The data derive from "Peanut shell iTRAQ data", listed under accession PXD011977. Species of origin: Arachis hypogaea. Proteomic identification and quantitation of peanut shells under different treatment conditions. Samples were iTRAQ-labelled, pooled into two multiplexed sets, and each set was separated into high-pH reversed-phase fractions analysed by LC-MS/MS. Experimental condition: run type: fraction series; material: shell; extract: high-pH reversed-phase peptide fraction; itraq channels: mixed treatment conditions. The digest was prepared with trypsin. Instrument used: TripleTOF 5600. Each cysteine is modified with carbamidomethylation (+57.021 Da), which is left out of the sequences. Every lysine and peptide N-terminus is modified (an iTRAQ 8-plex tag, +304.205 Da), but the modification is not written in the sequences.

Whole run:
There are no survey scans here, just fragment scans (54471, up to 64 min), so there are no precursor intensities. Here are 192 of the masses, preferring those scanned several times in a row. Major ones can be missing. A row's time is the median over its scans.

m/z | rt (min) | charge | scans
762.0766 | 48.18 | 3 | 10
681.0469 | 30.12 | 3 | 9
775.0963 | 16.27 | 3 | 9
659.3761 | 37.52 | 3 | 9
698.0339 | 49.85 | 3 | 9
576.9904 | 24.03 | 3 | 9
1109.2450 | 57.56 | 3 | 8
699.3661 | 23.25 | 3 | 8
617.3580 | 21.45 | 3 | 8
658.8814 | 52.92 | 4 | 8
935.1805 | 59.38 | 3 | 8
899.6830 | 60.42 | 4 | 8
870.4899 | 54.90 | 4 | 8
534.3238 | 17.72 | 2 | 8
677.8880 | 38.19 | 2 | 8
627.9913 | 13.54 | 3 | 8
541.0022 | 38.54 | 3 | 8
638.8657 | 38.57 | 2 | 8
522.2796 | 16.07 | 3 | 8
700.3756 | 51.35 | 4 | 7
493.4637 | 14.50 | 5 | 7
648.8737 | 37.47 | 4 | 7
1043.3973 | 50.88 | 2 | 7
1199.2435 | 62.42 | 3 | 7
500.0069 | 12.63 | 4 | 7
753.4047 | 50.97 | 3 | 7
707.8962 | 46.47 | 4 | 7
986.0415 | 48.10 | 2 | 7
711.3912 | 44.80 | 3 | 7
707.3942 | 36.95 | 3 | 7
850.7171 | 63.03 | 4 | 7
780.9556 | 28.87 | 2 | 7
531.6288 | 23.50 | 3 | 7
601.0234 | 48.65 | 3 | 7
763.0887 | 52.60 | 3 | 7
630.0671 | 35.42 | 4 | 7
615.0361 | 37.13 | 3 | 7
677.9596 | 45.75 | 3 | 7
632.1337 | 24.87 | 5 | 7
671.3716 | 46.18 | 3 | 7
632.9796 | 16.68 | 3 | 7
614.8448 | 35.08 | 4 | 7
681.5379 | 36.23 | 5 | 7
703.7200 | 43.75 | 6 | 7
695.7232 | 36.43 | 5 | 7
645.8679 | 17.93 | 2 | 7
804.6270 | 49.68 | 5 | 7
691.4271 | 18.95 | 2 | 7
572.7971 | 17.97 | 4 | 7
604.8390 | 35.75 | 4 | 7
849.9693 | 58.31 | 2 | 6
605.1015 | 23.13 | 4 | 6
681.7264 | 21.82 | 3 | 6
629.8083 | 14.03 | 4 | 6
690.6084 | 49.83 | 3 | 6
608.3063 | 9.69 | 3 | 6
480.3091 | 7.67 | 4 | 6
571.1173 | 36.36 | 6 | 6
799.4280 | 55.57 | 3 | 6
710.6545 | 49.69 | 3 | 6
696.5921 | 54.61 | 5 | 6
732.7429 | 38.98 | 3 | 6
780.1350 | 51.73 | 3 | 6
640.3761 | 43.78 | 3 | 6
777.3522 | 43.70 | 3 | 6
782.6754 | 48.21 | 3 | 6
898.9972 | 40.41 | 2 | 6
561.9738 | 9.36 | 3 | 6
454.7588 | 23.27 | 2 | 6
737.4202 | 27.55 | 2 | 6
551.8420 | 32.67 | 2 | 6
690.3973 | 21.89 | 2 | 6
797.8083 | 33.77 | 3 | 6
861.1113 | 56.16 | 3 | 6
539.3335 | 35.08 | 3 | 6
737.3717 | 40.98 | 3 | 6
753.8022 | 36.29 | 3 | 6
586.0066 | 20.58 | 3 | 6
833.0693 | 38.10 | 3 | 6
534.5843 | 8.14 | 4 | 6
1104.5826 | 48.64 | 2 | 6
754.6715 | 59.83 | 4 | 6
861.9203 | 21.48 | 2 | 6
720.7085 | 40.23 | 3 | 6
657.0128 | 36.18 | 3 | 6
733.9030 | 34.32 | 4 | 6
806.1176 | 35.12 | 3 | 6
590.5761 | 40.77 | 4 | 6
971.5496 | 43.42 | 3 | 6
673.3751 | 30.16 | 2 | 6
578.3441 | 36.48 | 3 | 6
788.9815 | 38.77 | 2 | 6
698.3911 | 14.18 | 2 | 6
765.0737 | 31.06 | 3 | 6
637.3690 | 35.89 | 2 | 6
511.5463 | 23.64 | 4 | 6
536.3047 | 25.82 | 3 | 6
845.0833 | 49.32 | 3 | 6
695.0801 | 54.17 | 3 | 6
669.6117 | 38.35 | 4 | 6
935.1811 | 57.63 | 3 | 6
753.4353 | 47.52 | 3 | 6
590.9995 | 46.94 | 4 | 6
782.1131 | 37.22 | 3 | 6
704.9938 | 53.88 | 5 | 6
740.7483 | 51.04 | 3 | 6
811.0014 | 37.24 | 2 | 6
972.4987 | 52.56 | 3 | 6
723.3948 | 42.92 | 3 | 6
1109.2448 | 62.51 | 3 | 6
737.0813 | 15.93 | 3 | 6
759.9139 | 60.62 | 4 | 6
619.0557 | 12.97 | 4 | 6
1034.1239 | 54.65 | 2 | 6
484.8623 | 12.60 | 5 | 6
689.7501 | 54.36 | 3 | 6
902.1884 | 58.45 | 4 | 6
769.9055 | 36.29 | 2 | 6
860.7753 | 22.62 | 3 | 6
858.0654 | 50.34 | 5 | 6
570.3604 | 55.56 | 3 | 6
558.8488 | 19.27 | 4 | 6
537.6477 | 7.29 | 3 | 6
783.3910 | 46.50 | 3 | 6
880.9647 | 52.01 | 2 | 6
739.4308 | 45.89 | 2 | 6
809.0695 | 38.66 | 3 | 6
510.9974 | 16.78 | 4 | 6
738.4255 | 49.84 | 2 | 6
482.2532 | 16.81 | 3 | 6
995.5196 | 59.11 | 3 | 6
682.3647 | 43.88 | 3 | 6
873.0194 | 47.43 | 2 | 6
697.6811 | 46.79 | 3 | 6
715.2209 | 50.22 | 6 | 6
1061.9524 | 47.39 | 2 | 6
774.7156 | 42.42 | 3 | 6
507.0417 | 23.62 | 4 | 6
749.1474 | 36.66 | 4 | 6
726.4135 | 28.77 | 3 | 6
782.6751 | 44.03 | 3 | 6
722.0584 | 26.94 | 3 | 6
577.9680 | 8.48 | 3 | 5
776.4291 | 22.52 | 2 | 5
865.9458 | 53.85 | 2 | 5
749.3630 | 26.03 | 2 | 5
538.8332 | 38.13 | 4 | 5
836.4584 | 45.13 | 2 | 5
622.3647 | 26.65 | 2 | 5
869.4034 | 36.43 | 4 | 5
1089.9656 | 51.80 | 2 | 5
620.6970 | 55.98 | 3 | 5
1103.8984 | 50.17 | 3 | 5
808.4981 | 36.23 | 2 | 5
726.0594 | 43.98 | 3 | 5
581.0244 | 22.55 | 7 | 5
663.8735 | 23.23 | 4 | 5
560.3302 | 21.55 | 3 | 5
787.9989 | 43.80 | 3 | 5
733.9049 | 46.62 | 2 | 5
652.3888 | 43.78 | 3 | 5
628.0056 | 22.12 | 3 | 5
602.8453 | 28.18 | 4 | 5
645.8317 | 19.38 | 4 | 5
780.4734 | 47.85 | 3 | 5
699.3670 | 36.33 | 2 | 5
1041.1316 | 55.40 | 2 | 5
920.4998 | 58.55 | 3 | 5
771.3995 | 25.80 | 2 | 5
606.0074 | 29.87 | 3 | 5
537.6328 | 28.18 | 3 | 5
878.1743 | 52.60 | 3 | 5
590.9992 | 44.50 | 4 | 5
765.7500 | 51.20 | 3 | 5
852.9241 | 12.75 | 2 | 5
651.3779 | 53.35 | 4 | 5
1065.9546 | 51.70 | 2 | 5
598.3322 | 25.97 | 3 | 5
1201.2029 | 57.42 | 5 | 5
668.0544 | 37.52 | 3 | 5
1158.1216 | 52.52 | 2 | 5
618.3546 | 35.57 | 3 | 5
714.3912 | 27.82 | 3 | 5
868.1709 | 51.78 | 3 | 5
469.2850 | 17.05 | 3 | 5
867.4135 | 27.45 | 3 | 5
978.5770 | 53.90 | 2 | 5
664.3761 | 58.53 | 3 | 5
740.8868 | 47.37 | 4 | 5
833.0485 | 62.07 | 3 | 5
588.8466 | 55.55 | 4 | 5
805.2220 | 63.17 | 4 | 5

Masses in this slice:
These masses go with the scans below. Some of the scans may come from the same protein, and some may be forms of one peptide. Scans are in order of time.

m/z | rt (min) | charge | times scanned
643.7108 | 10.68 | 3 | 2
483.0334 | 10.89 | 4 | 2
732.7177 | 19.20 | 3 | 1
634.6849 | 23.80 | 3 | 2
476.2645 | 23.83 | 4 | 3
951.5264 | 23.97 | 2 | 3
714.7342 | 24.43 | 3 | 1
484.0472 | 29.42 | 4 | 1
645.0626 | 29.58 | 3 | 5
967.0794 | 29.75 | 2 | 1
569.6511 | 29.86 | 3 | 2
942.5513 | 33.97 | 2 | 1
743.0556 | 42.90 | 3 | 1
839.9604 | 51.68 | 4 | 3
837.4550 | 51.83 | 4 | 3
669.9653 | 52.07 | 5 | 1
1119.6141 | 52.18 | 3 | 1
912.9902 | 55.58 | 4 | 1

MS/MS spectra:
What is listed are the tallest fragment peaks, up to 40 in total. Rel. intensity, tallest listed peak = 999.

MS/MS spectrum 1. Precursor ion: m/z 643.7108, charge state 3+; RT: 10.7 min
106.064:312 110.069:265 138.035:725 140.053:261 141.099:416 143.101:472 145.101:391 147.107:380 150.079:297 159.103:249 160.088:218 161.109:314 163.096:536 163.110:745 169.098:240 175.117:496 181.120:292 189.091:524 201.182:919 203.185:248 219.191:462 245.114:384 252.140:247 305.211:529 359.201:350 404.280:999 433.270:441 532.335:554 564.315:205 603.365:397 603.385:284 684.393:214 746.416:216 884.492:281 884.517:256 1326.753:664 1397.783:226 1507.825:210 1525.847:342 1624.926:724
First choice: VQAPATGVTVSVRPSR, 0.90
Peak assignments:
b1: 404.280
y13: 1326.753
b2: 532.335
tag ion: 305.211
y1: 175.117
y3: 359.201
y15: 1525.847
b3: 603.385
y8-NH3: 884.492
y14: 1397.783
y15-H2O: 1507.825

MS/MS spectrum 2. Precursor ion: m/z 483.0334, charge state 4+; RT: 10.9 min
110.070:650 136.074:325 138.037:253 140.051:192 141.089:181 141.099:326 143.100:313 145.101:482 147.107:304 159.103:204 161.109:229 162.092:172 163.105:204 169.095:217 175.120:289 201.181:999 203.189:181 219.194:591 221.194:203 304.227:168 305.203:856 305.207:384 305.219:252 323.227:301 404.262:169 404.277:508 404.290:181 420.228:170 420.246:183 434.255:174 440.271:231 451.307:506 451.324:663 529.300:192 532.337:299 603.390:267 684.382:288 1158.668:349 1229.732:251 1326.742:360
Same neutral mass as scan 1, in a different charge state and at about the same time. The peaks in common include that scan's b1, b2, y1 and y13.
First choice: VQAPATGVTVSVRPSR, 0.90
Peak assignments:
b1: 404.277
y13: 1326.742
y11: 1158.668
b2: 532.337
y1: 175.120
y6-NH3: 684.382
y10^2+: 529.300

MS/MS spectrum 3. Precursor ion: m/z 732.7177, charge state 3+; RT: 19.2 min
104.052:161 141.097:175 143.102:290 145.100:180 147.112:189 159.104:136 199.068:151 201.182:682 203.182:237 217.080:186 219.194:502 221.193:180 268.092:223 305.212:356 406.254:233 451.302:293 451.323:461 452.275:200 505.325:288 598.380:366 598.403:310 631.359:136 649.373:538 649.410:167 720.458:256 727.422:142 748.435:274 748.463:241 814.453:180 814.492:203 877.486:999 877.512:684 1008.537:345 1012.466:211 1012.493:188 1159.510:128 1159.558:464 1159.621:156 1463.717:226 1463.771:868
First choice: TVSGVEMASSESEFK, 0.99
Peak assignments:
b6: 877.486
b4: 649.373
y1: 451.323
y2: 598.380
tag ion: 305.212
b7: 1008.537
b2: 505.325
b5: 748.435
b1: 406.254
y4: 814.453
immonium M: 104.052
y3: 727.422
b4-H2O: 631.359

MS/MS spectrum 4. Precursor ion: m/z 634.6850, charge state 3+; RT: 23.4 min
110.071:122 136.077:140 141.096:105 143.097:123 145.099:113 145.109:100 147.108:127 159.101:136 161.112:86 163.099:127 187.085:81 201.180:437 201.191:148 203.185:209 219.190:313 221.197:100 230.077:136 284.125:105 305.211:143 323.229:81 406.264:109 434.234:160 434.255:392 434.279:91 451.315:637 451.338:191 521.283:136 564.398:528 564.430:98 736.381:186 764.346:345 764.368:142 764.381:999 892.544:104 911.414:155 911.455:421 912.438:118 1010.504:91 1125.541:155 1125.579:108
First choice: ESNEFVDNVLK, 0.99
Peak assignments:
y1: 451.315
y2: 564.398
b1: 434.255
b7: 1125.541
tag ion: 305.211
b4: 764.368
b2: 521.283
a1: 406.264
y5: 892.544
b6: 1010.504

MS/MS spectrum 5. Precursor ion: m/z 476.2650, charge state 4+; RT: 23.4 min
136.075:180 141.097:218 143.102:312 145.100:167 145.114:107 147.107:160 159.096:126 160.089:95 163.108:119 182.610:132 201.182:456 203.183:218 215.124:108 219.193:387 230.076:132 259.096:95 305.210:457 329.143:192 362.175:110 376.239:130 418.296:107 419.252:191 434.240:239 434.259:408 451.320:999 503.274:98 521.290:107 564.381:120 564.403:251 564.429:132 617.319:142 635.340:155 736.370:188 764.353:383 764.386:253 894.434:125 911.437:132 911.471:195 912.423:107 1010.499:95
Same neutral mass as scan 4, in a different charge state and at about the same time. Recurring here: that scan's b1, b2, b4, b6, y1 and y2.
First choice: ESNEFVDNVLK, 0.99
Peak assignments:
y1: 451.320
b1: 434.259
b4: 764.386
y2: 564.403
b3: 635.340
b3-H2O: 617.319
b5: 911.437
b5-NH3: 894.434
FVD internal: 362.175
b2: 521.290
b2-H2O: 503.274
b6: 1010.499

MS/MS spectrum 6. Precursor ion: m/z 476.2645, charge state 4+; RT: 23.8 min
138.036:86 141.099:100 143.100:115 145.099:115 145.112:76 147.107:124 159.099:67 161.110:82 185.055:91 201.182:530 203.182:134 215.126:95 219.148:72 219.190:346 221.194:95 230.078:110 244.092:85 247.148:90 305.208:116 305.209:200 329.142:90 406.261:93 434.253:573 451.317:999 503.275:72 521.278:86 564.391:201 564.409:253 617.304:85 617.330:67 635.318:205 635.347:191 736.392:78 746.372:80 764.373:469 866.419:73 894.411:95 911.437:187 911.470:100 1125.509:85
The same precursor as scan 5 and at about the same time. The peaks in common include scan 5's b1, b2, b4, b5, y1 and y2.
First choice: ESNEFVDNVLK, 0.99
Peak assignments:
y1: 451.317
b1: 434.253
b4: 764.373
y2: 564.409
b3: 635.318
tag ion: 305.209
b5: 911.437
DN internal: 230.078
b5-NH3: 894.411
a1: 406.261
VDN internal: 329.142
b2: 521.278
NE internal: 244.092
b4-H2O: 746.372
b2-H2O: 503.275
b3-H2O: 617.330

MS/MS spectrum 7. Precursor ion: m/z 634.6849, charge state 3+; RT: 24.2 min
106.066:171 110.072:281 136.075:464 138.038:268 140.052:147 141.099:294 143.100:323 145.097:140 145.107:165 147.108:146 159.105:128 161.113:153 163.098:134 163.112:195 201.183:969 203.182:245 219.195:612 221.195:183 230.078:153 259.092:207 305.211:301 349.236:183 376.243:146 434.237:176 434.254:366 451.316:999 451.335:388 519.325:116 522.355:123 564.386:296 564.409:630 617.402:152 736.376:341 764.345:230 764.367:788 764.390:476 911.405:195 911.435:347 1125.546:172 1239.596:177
Same precursor as scan 4. The peaks in common include that scan's b1, b4, b7, y1 and y2.
First choice: ESNEFVDNVLK, 0.99
Peak assignments:
y1: 451.316
b4: 764.367
y2: 564.409
b1: 434.254
b5: 911.435
a4: 736.376
tag ion: 305.211
b8: 1239.596
b7: 1125.546

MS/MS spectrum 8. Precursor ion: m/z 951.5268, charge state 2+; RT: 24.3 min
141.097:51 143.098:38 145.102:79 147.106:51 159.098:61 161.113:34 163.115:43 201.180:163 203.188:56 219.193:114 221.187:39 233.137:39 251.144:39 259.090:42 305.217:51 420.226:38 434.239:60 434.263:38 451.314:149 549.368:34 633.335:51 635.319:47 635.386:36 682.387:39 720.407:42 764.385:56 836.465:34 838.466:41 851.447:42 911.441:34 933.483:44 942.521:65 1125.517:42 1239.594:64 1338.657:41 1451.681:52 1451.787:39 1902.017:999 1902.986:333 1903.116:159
The same neutral mass as scan 4, in a different charge state. The peaks in common include scan 4's b1, b4, b7 and y1.
First choice: ESNEFVDNVLK, 0.99
Peak assignments:
y1: 451.314
precursor-H2O^2+: 942.521
b8: 1239.594
b4: 764.385
b3: 635.319
b7: 1125.517
b9: 1338.657
y9-H2O^2+: 682.387
y10-NH3: 1451.787
b1: 434.263
b5: 911.441

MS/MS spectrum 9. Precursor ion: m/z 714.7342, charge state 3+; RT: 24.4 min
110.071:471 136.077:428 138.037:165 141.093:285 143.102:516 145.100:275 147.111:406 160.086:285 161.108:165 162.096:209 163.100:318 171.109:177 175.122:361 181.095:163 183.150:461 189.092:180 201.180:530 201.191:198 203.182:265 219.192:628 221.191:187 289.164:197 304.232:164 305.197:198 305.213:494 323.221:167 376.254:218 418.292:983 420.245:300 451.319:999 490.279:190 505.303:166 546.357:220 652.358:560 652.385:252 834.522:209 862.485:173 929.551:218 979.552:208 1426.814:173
First choice: ISM[Oxidation]PIMVAPTAMQK, 0.90
Peak assignments:
y1: 451.319
b1: 418.292
b3: 652.358
tag ion: 305.213
y6: 979.552
y6^2+: 490.279
b5: 862.485

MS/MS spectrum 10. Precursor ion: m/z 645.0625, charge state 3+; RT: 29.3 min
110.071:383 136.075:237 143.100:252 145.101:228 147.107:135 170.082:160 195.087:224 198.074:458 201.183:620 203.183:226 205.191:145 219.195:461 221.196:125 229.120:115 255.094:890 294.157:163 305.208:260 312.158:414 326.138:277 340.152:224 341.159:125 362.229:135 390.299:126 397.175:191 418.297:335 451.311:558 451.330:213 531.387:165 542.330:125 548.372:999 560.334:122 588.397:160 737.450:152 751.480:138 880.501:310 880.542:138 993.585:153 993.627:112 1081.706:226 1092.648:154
First choice: ILGYELVHGVPK, 0.99
Peak assignments:
y2: 548.372
y1: 451.311
immonium H: 110.071
b1: 418.297
b5: 880.501
tag ion: 305.208
immonium Y: 136.075
b2: 531.387
b3: 588.397
b7: 1092.648
b6: 993.585
b4: 751.480
a1: 390.299

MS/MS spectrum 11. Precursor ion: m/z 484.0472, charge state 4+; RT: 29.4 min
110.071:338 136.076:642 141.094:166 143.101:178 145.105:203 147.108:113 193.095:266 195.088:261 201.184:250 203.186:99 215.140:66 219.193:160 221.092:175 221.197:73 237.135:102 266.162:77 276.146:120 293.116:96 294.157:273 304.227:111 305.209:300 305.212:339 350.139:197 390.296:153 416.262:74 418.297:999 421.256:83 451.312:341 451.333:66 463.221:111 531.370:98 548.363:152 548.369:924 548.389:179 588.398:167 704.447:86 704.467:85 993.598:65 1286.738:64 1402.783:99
Same neutral mass as scan 10, in a different charge state and at about the same time. The peaks in common include scan 10's b1, b3, b6, y1 and y2.
First choice: ILGYELVHGVPK, 0.99
Peak assignments:
b1: 418.297
y2: 548.369
immonium Y: 136.076
y1: 451.312
tag ion: 305.212
immonium H: 110.071
VHG internal: 294.157
GY-CO internal: 193.095
HG internal: 195.088
GY internal: 221.092
b3: 588.398
a1: 390.296
VH internal: 237.135
y10: 1402.783
y4: 704.467
y5^2+: 421.256
b6: 993.598
b9: 1286.738

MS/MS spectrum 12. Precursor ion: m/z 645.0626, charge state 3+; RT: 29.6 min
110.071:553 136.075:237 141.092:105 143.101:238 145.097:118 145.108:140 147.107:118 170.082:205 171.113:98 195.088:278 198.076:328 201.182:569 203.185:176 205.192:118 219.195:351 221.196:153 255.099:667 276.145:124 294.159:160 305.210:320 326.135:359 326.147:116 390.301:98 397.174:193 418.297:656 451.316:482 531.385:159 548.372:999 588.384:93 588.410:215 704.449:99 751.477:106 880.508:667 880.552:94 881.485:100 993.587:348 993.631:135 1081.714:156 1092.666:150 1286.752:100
The same precursor as scan 10 and at about the same time. Recurring here: scan 10's b2, b3, b4, b5, b6, b7, y1 and y2.
First choice: ILGYELVHGVPK, 0.99
Peak assignments:
y2: 548.372
b5: 880.508
b1: 418.297
immonium H: 110.071
y1: 451.316
b6: 993.587
HG internal: 195.088
immonium Y: 136.075
b3: 588.410
VHG internal: 294.159
b2: 531.385
b7: 1092.666
b4: 751.477
b9: 1286.752
y4: 704.449
LG internal: 171.113
a1: 390.301

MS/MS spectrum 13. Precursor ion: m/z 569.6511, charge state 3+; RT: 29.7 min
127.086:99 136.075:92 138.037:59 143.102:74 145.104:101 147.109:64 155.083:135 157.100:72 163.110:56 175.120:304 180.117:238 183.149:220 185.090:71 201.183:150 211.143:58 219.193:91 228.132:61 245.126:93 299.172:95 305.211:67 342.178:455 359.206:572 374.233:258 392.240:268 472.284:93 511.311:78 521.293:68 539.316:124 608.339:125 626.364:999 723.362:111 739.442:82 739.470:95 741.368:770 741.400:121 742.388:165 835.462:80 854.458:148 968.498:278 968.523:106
First choice: SFSDLNLGPIPSR, 0.99
Peak assignments:
y6: 626.364
b4: 741.368
y3: 359.206
y3-NH3: 342.178
y1: 175.120
b6: 968.498
b1: 392.240
PI-CO internal: 183.149
b5: 854.458
GP internal: 155.083
b3-H2O: 608.339
b2: 539.316
b4-H2O: 723.362
GP-CO internal: 127.086
y2-NH3: 245.126
y4: 472.284
y7: 739.442
y8-H2O: 835.462
a2: 511.311
b2-H2O: 521.293
tag ion: 305.211
y4-NH3^2+: 228.132
PI internal: 211.143

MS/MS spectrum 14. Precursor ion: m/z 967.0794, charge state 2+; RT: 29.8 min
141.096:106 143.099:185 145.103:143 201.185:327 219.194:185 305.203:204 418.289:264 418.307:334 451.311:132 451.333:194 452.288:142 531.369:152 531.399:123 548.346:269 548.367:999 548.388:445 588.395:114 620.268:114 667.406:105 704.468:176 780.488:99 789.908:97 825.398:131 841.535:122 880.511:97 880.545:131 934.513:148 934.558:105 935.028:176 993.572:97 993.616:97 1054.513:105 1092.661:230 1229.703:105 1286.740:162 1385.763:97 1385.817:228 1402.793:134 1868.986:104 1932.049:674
The same neutral mass as scan 11, at another charge and at about the same time. The peaks in common include scan 11's b1, b3, b9, y1, y2, y4 and y10.
First choice: ILGYELVHGVPK, 0.90
Peak assignments:
y2: 548.367
b1: 418.289
b7: 1092.661
b10: 1385.817
y4: 704.468
b9: 1286.740
y10: 1402.793
y1: 451.311
y5: 841.535
b3: 588.395
b8: 1229.703
b5: 880.511
y10-NH3: 1385.763

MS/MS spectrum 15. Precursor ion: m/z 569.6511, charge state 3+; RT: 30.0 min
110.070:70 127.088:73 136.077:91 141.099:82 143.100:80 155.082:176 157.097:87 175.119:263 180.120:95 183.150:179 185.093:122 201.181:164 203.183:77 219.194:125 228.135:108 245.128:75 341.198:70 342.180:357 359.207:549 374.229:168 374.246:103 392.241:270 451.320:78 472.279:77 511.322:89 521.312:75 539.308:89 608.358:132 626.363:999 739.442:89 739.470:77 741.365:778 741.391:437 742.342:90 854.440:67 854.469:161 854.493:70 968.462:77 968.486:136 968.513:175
Same precursor as scan 13 and at about the same time. Recurring here: that scan's b4, b5, b6, y1, y3, y4, y6 and y7.
First choice: SFSDLNLGPIPSR, 0.99
Peak assignments:
y6: 626.363
b4: 741.365
y3: 359.207
y3-NH3: 342.180
b1: 392.241
y1: 175.119
GP internal: 155.082
b5: 854.469
b6: 968.486
y6-H2O: 608.358
y4-NH3^2+: 228.135
a2: 511.322
y7: 739.442
b2: 539.308
y4: 472.279
b2-H2O: 521.312
y2-NH3: 245.128
y3-H2O: 341.198

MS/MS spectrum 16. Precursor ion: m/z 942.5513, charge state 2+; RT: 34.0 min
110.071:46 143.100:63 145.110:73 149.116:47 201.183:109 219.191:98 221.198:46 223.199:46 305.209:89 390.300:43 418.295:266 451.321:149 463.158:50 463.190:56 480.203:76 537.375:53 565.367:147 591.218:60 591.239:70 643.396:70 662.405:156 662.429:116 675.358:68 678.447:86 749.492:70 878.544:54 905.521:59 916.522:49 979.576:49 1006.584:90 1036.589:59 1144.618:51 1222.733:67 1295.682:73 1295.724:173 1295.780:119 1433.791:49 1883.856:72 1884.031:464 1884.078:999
First choice: IFIAETGWPNK, 0.99
Peak assignments:
b1: 418.295
y3: 662.405
y1: 451.321
b2: 565.367
b3: 678.447
b4: 749.492
b7: 1036.589
y5: 905.521
b5: 878.544
a2: 537.375
b6: 979.576
b10: 1433.791
a1: 390.300

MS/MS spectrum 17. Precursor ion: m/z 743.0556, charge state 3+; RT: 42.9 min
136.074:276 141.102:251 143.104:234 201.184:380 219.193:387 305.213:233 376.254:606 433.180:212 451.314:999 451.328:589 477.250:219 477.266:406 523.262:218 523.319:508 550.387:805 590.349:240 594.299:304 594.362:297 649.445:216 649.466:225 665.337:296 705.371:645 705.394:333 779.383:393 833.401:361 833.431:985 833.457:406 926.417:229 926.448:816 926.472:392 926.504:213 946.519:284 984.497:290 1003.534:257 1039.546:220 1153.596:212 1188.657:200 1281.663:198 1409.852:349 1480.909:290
First choice: GDIDQIGANIFNAAAYNR, 0.99
Peak assignments:
b5: 833.431
y8: 926.448
b4: 705.371
b2: 477.266
y7: 779.383
y5: 594.299
y6: 665.337
b6: 946.519
immonium Y: 136.074
b7: 1003.534
b3: 590.349
tag ion: 305.213
y9: 1039.546
y4: 523.262
y10: 1153.596

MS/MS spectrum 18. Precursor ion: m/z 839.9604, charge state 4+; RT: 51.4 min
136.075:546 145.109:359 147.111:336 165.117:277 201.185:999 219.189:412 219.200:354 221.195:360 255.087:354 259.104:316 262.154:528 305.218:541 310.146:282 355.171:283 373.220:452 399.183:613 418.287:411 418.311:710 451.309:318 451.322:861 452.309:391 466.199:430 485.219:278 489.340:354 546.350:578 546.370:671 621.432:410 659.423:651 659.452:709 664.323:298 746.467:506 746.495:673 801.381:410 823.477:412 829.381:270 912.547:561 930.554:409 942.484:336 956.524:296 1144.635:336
First choice: LAGISPSVDTSLPPDSSPTFLFSN[Deamidated]GLK, 0.85
Peak assignments:
y1: 451.322
b4: 659.452
b3: 546.350
b7-H2O: 912.547
b5: 746.467
y5: 823.477
y3: 621.432
b7: 930.554
b2: 489.340
b9: 1144.635

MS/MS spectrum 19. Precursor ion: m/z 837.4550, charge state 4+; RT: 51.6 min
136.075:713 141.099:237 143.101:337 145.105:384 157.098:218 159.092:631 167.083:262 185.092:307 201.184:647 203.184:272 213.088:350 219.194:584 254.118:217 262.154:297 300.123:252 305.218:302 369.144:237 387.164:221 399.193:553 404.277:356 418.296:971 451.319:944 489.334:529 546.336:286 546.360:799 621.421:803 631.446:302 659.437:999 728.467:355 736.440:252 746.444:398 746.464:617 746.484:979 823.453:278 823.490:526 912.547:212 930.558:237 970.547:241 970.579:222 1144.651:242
First choice: LAGISPSVDTSLSPDSSPTFLFSN[Deamidated]GLK, 0.90
Peak assignments:
b4: 659.437
b1: 418.296
y1: 451.319
y3: 621.421
b3: 546.360
b5: 746.464
b2: 489.334
y5: 823.490
b5-H2O: 728.467
PD internal: 213.088
SP internal: 185.092
a4: 631.446
SP-H2O internal: 167.083
y4: 736.440
b9: 1144.651
y6: 970.547
b7: 930.558
SP-CO internal: 157.098
b7-H2O: 912.547

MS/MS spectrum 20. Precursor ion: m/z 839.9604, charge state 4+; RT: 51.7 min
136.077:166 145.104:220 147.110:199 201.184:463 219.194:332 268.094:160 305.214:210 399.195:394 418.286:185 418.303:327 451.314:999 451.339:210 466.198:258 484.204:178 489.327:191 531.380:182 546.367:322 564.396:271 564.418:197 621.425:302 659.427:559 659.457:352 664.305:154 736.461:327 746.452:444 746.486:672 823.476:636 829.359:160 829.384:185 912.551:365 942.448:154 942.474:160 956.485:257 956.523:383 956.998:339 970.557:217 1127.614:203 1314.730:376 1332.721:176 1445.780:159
The same precursor as scan 18 and at about the same time. Shared peaks include scan 18's b2, y1, y3 and y5.
First choice: LAGISPSVDTSLPPDSSPTFLFSN[Deamidated]GLK, 0.90
Peak assignments:
y1: 451.314
b5: 746.486
y5: 823.476
b4: 659.427
y15^2+: 956.523
b11-H2O: 1314.730
b7-H2O: 912.551
b1: 418.303
y4: 736.461
y3: 621.425
y2: 564.396
y6: 970.557
tag ion: 305.214
b2: 489.327
PPDSS internal: 484.204
b11: 1332.721

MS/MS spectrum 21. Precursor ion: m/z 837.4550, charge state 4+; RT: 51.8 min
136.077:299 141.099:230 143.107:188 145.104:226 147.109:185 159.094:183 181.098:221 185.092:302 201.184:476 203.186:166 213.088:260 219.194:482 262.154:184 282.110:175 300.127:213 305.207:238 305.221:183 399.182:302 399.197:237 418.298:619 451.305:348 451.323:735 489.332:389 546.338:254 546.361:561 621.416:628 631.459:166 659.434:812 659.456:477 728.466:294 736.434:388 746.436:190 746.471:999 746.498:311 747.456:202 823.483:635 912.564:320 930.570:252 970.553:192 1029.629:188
Same precursor as scan 19 and at about the same time. Recurring here: that scan's b3, b4, b5, b7, y1, y3, y5 and y6.
First choice: LAGISPSVDTSLSPDSSPTFLFSN[Deamidated]GLK, 0.90
Peak assignments:
b5: 746.471
b4: 659.434
y1: 451.323
y5: 823.483
y3: 621.416
b1: 418.298
b3: 546.361
b2: 489.332
SP internal: 185.092
b5-H2O: 728.466
PD internal: 213.088
b7: 930.570
y6: 970.553
b8: 1029.629

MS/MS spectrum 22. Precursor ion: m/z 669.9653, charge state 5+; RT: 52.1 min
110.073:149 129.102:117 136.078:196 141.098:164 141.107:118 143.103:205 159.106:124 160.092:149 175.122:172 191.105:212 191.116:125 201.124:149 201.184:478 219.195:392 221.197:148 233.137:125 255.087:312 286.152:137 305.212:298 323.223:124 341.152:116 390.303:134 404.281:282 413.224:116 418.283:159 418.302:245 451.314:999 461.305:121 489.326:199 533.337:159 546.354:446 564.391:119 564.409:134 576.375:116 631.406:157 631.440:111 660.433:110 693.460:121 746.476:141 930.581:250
Compared with scan 19, the neutral mass is about 1.00 Da lighter. The peaks in common include scan 19's b1, b2, b3, b5 and y1.
First choice: LAGISPSVDTSLSPDSSPTFLFSNGLK, 0.60
Peak assignments:
y1: 451.314
b3: 546.354
tag ion: 305.212
b1: 418.302
b2: 489.326
b5: 746.476
a1: 390.303
y2: 564.409

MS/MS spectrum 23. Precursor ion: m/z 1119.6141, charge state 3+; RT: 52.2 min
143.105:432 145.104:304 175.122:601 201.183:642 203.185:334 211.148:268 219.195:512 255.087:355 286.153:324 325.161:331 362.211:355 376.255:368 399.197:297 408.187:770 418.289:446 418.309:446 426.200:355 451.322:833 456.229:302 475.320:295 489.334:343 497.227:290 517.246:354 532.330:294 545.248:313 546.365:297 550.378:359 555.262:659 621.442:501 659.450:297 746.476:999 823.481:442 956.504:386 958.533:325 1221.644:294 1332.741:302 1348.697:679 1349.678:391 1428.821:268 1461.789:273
Same neutral mass as scan 18, in a different charge state. The peaks in common include that scan's b2, b4, b5, y1 and y5.
First choice: LAGISPSVDTSLPPDSSPTFLFSN[Deamidated]GLK, 0.75
Peak assignments:
b5: 746.476
y1: 451.322
b1: 418.289
y5: 823.481
y23^2+: 1349.678
y15^2+: 956.504
TFL internal: 362.211
b2: 489.334
b11: 1332.741
b3: 546.365
b4: 659.450
y10: 1428.821

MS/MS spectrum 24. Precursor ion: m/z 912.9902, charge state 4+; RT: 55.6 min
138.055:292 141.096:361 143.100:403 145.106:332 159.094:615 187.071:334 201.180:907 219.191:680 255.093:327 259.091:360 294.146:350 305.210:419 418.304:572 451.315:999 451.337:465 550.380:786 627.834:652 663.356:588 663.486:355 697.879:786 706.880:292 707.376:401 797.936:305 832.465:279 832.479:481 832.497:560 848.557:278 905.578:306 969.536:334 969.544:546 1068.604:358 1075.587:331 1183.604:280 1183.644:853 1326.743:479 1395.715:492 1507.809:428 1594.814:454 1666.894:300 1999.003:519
First choice: IWLDHVDAASISAGEEVTLMDWGNAIVK, 0.90
Peak assignments:
y1: 451.315
b7: 1183.644
y2: 550.380
b10-H2O^2+: 697.879
b8^2+: 627.834
immonium W: 159.094
b9^2+: 663.356
b1: 418.304
b5: 969.544
b16: 1999.003
b4: 832.479
b11-H2O: 1507.809
tag ion: 305.210
b10^2+ isotope: 707.376
EE internal: 259.091
b6: 1068.604
DA internal: 187.071
y6: 905.578
b12-H2O^2+: 797.936
b10^2+: 706.880
y5: 848.557

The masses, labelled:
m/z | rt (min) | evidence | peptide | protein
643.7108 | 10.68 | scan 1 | VQAPATGVTVSVRPSR | Subtilisin-like protease SBT1.6 (A0A445A862)
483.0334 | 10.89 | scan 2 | VQAPATGVTVSVRPSR | Subtilisin-like protease SBT1.6 (A0A445A862)
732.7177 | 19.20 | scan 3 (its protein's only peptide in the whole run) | TVSGVEMASSESEFK | a variant or close relative of Uncharacterized protein (A0A445BF05) (rests on one peptide)
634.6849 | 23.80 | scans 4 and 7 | ESNEFVDNVLK | glutamate--tRNA ligase (A0A445BLF5)
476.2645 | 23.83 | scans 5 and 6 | ESNEFVDNVLK | glutamate--tRNA ligase (A0A445BLF5)
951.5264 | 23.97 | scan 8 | ESNEFVDNVLK | glutamate--tRNA ligase (A0A445BLF5)
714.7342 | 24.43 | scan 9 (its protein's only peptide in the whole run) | ISM[Oxidation]PIMVAPTAMQK | (S)-2-hydroxy-acid oxidase (A0A444ZSC4) (rests on one peptide)
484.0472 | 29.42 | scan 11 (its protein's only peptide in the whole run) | ILGYELVHGVPK | Multicopper oxidase (A0A444XV81) (rests on one peptide)
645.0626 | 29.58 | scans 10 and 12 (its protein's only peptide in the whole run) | ILGYELVHGVPK | Multicopper oxidase (A0A444XV81) (rests on one peptide)
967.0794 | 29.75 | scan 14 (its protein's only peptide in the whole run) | ILGYELVHGVPK | Multicopper oxidase (A0A444XV81) (rests on one peptide)
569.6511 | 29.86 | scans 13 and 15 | SFSDLNLGPIPSR | Subtilisin-like protease SBT1.6 (A0A445A862)
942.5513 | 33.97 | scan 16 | IFIAETGWPNK | glucan endo-1,3-beta-D-glucosidase (A0A444ZPN3)
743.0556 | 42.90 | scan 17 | GDIDQIGANIFNAAAYNR | glucan endo-1,3-beta-D-glucosidase (A0A444ZPN3)
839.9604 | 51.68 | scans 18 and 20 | LAGISPSVDTSLPPDSSPTFLFSN[Deamidated]GLK | a variant or close relative of glutamate--tRNA ligase (A0A445BLF5)
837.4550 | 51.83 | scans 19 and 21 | LAGISPSVDTSLSPDSSPTFLFSN[Deamidated]GLK | glutamate--tRNA ligase (A0A445BLF5)
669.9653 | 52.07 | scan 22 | LAGISPSVDTSLSPDSSPTFLFSNGLK (uncertain) | glutamate--tRNA ligase (A0A445BLF5), if the peptide is right
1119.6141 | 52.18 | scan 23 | LAGISPSVDTSLPPDSSPTFLFSN[Deamidated]GLK (uncertain) | a variant or close relative of glutamate--tRNA ligase (A0A445BLF5), if the peptide is right
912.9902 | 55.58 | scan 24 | IWLDHVDAASISAGEEVTLMDWGNAIVK | glutamate--tRNA ligase (A0A445BLF5)

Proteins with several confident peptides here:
- Scans 1, 2, 13 and 15: 2 peptides of Subtilisin-like protease SBT1.6 (Ahy_B03g067950, A0A445A862). These scans cover residues 152-164 and 708-723 of its 779 residues.
- Scans 4, 5, 6, 7, 8, 18, 19, 20, 21 and 24: 4 peptides of glutamate--tRNA ligase (Ahy_A09g045063, A0A445BLF5) or of its close relatives. Scans 22 and 23 may belong here too.
- Scans 16 and 17: 2 peptides of glucan endo-1,3-beta-D-glucosidase (Ahy_B04g073136, A0A444ZPN3). These scans cover residues 262-290 of its 535 residues.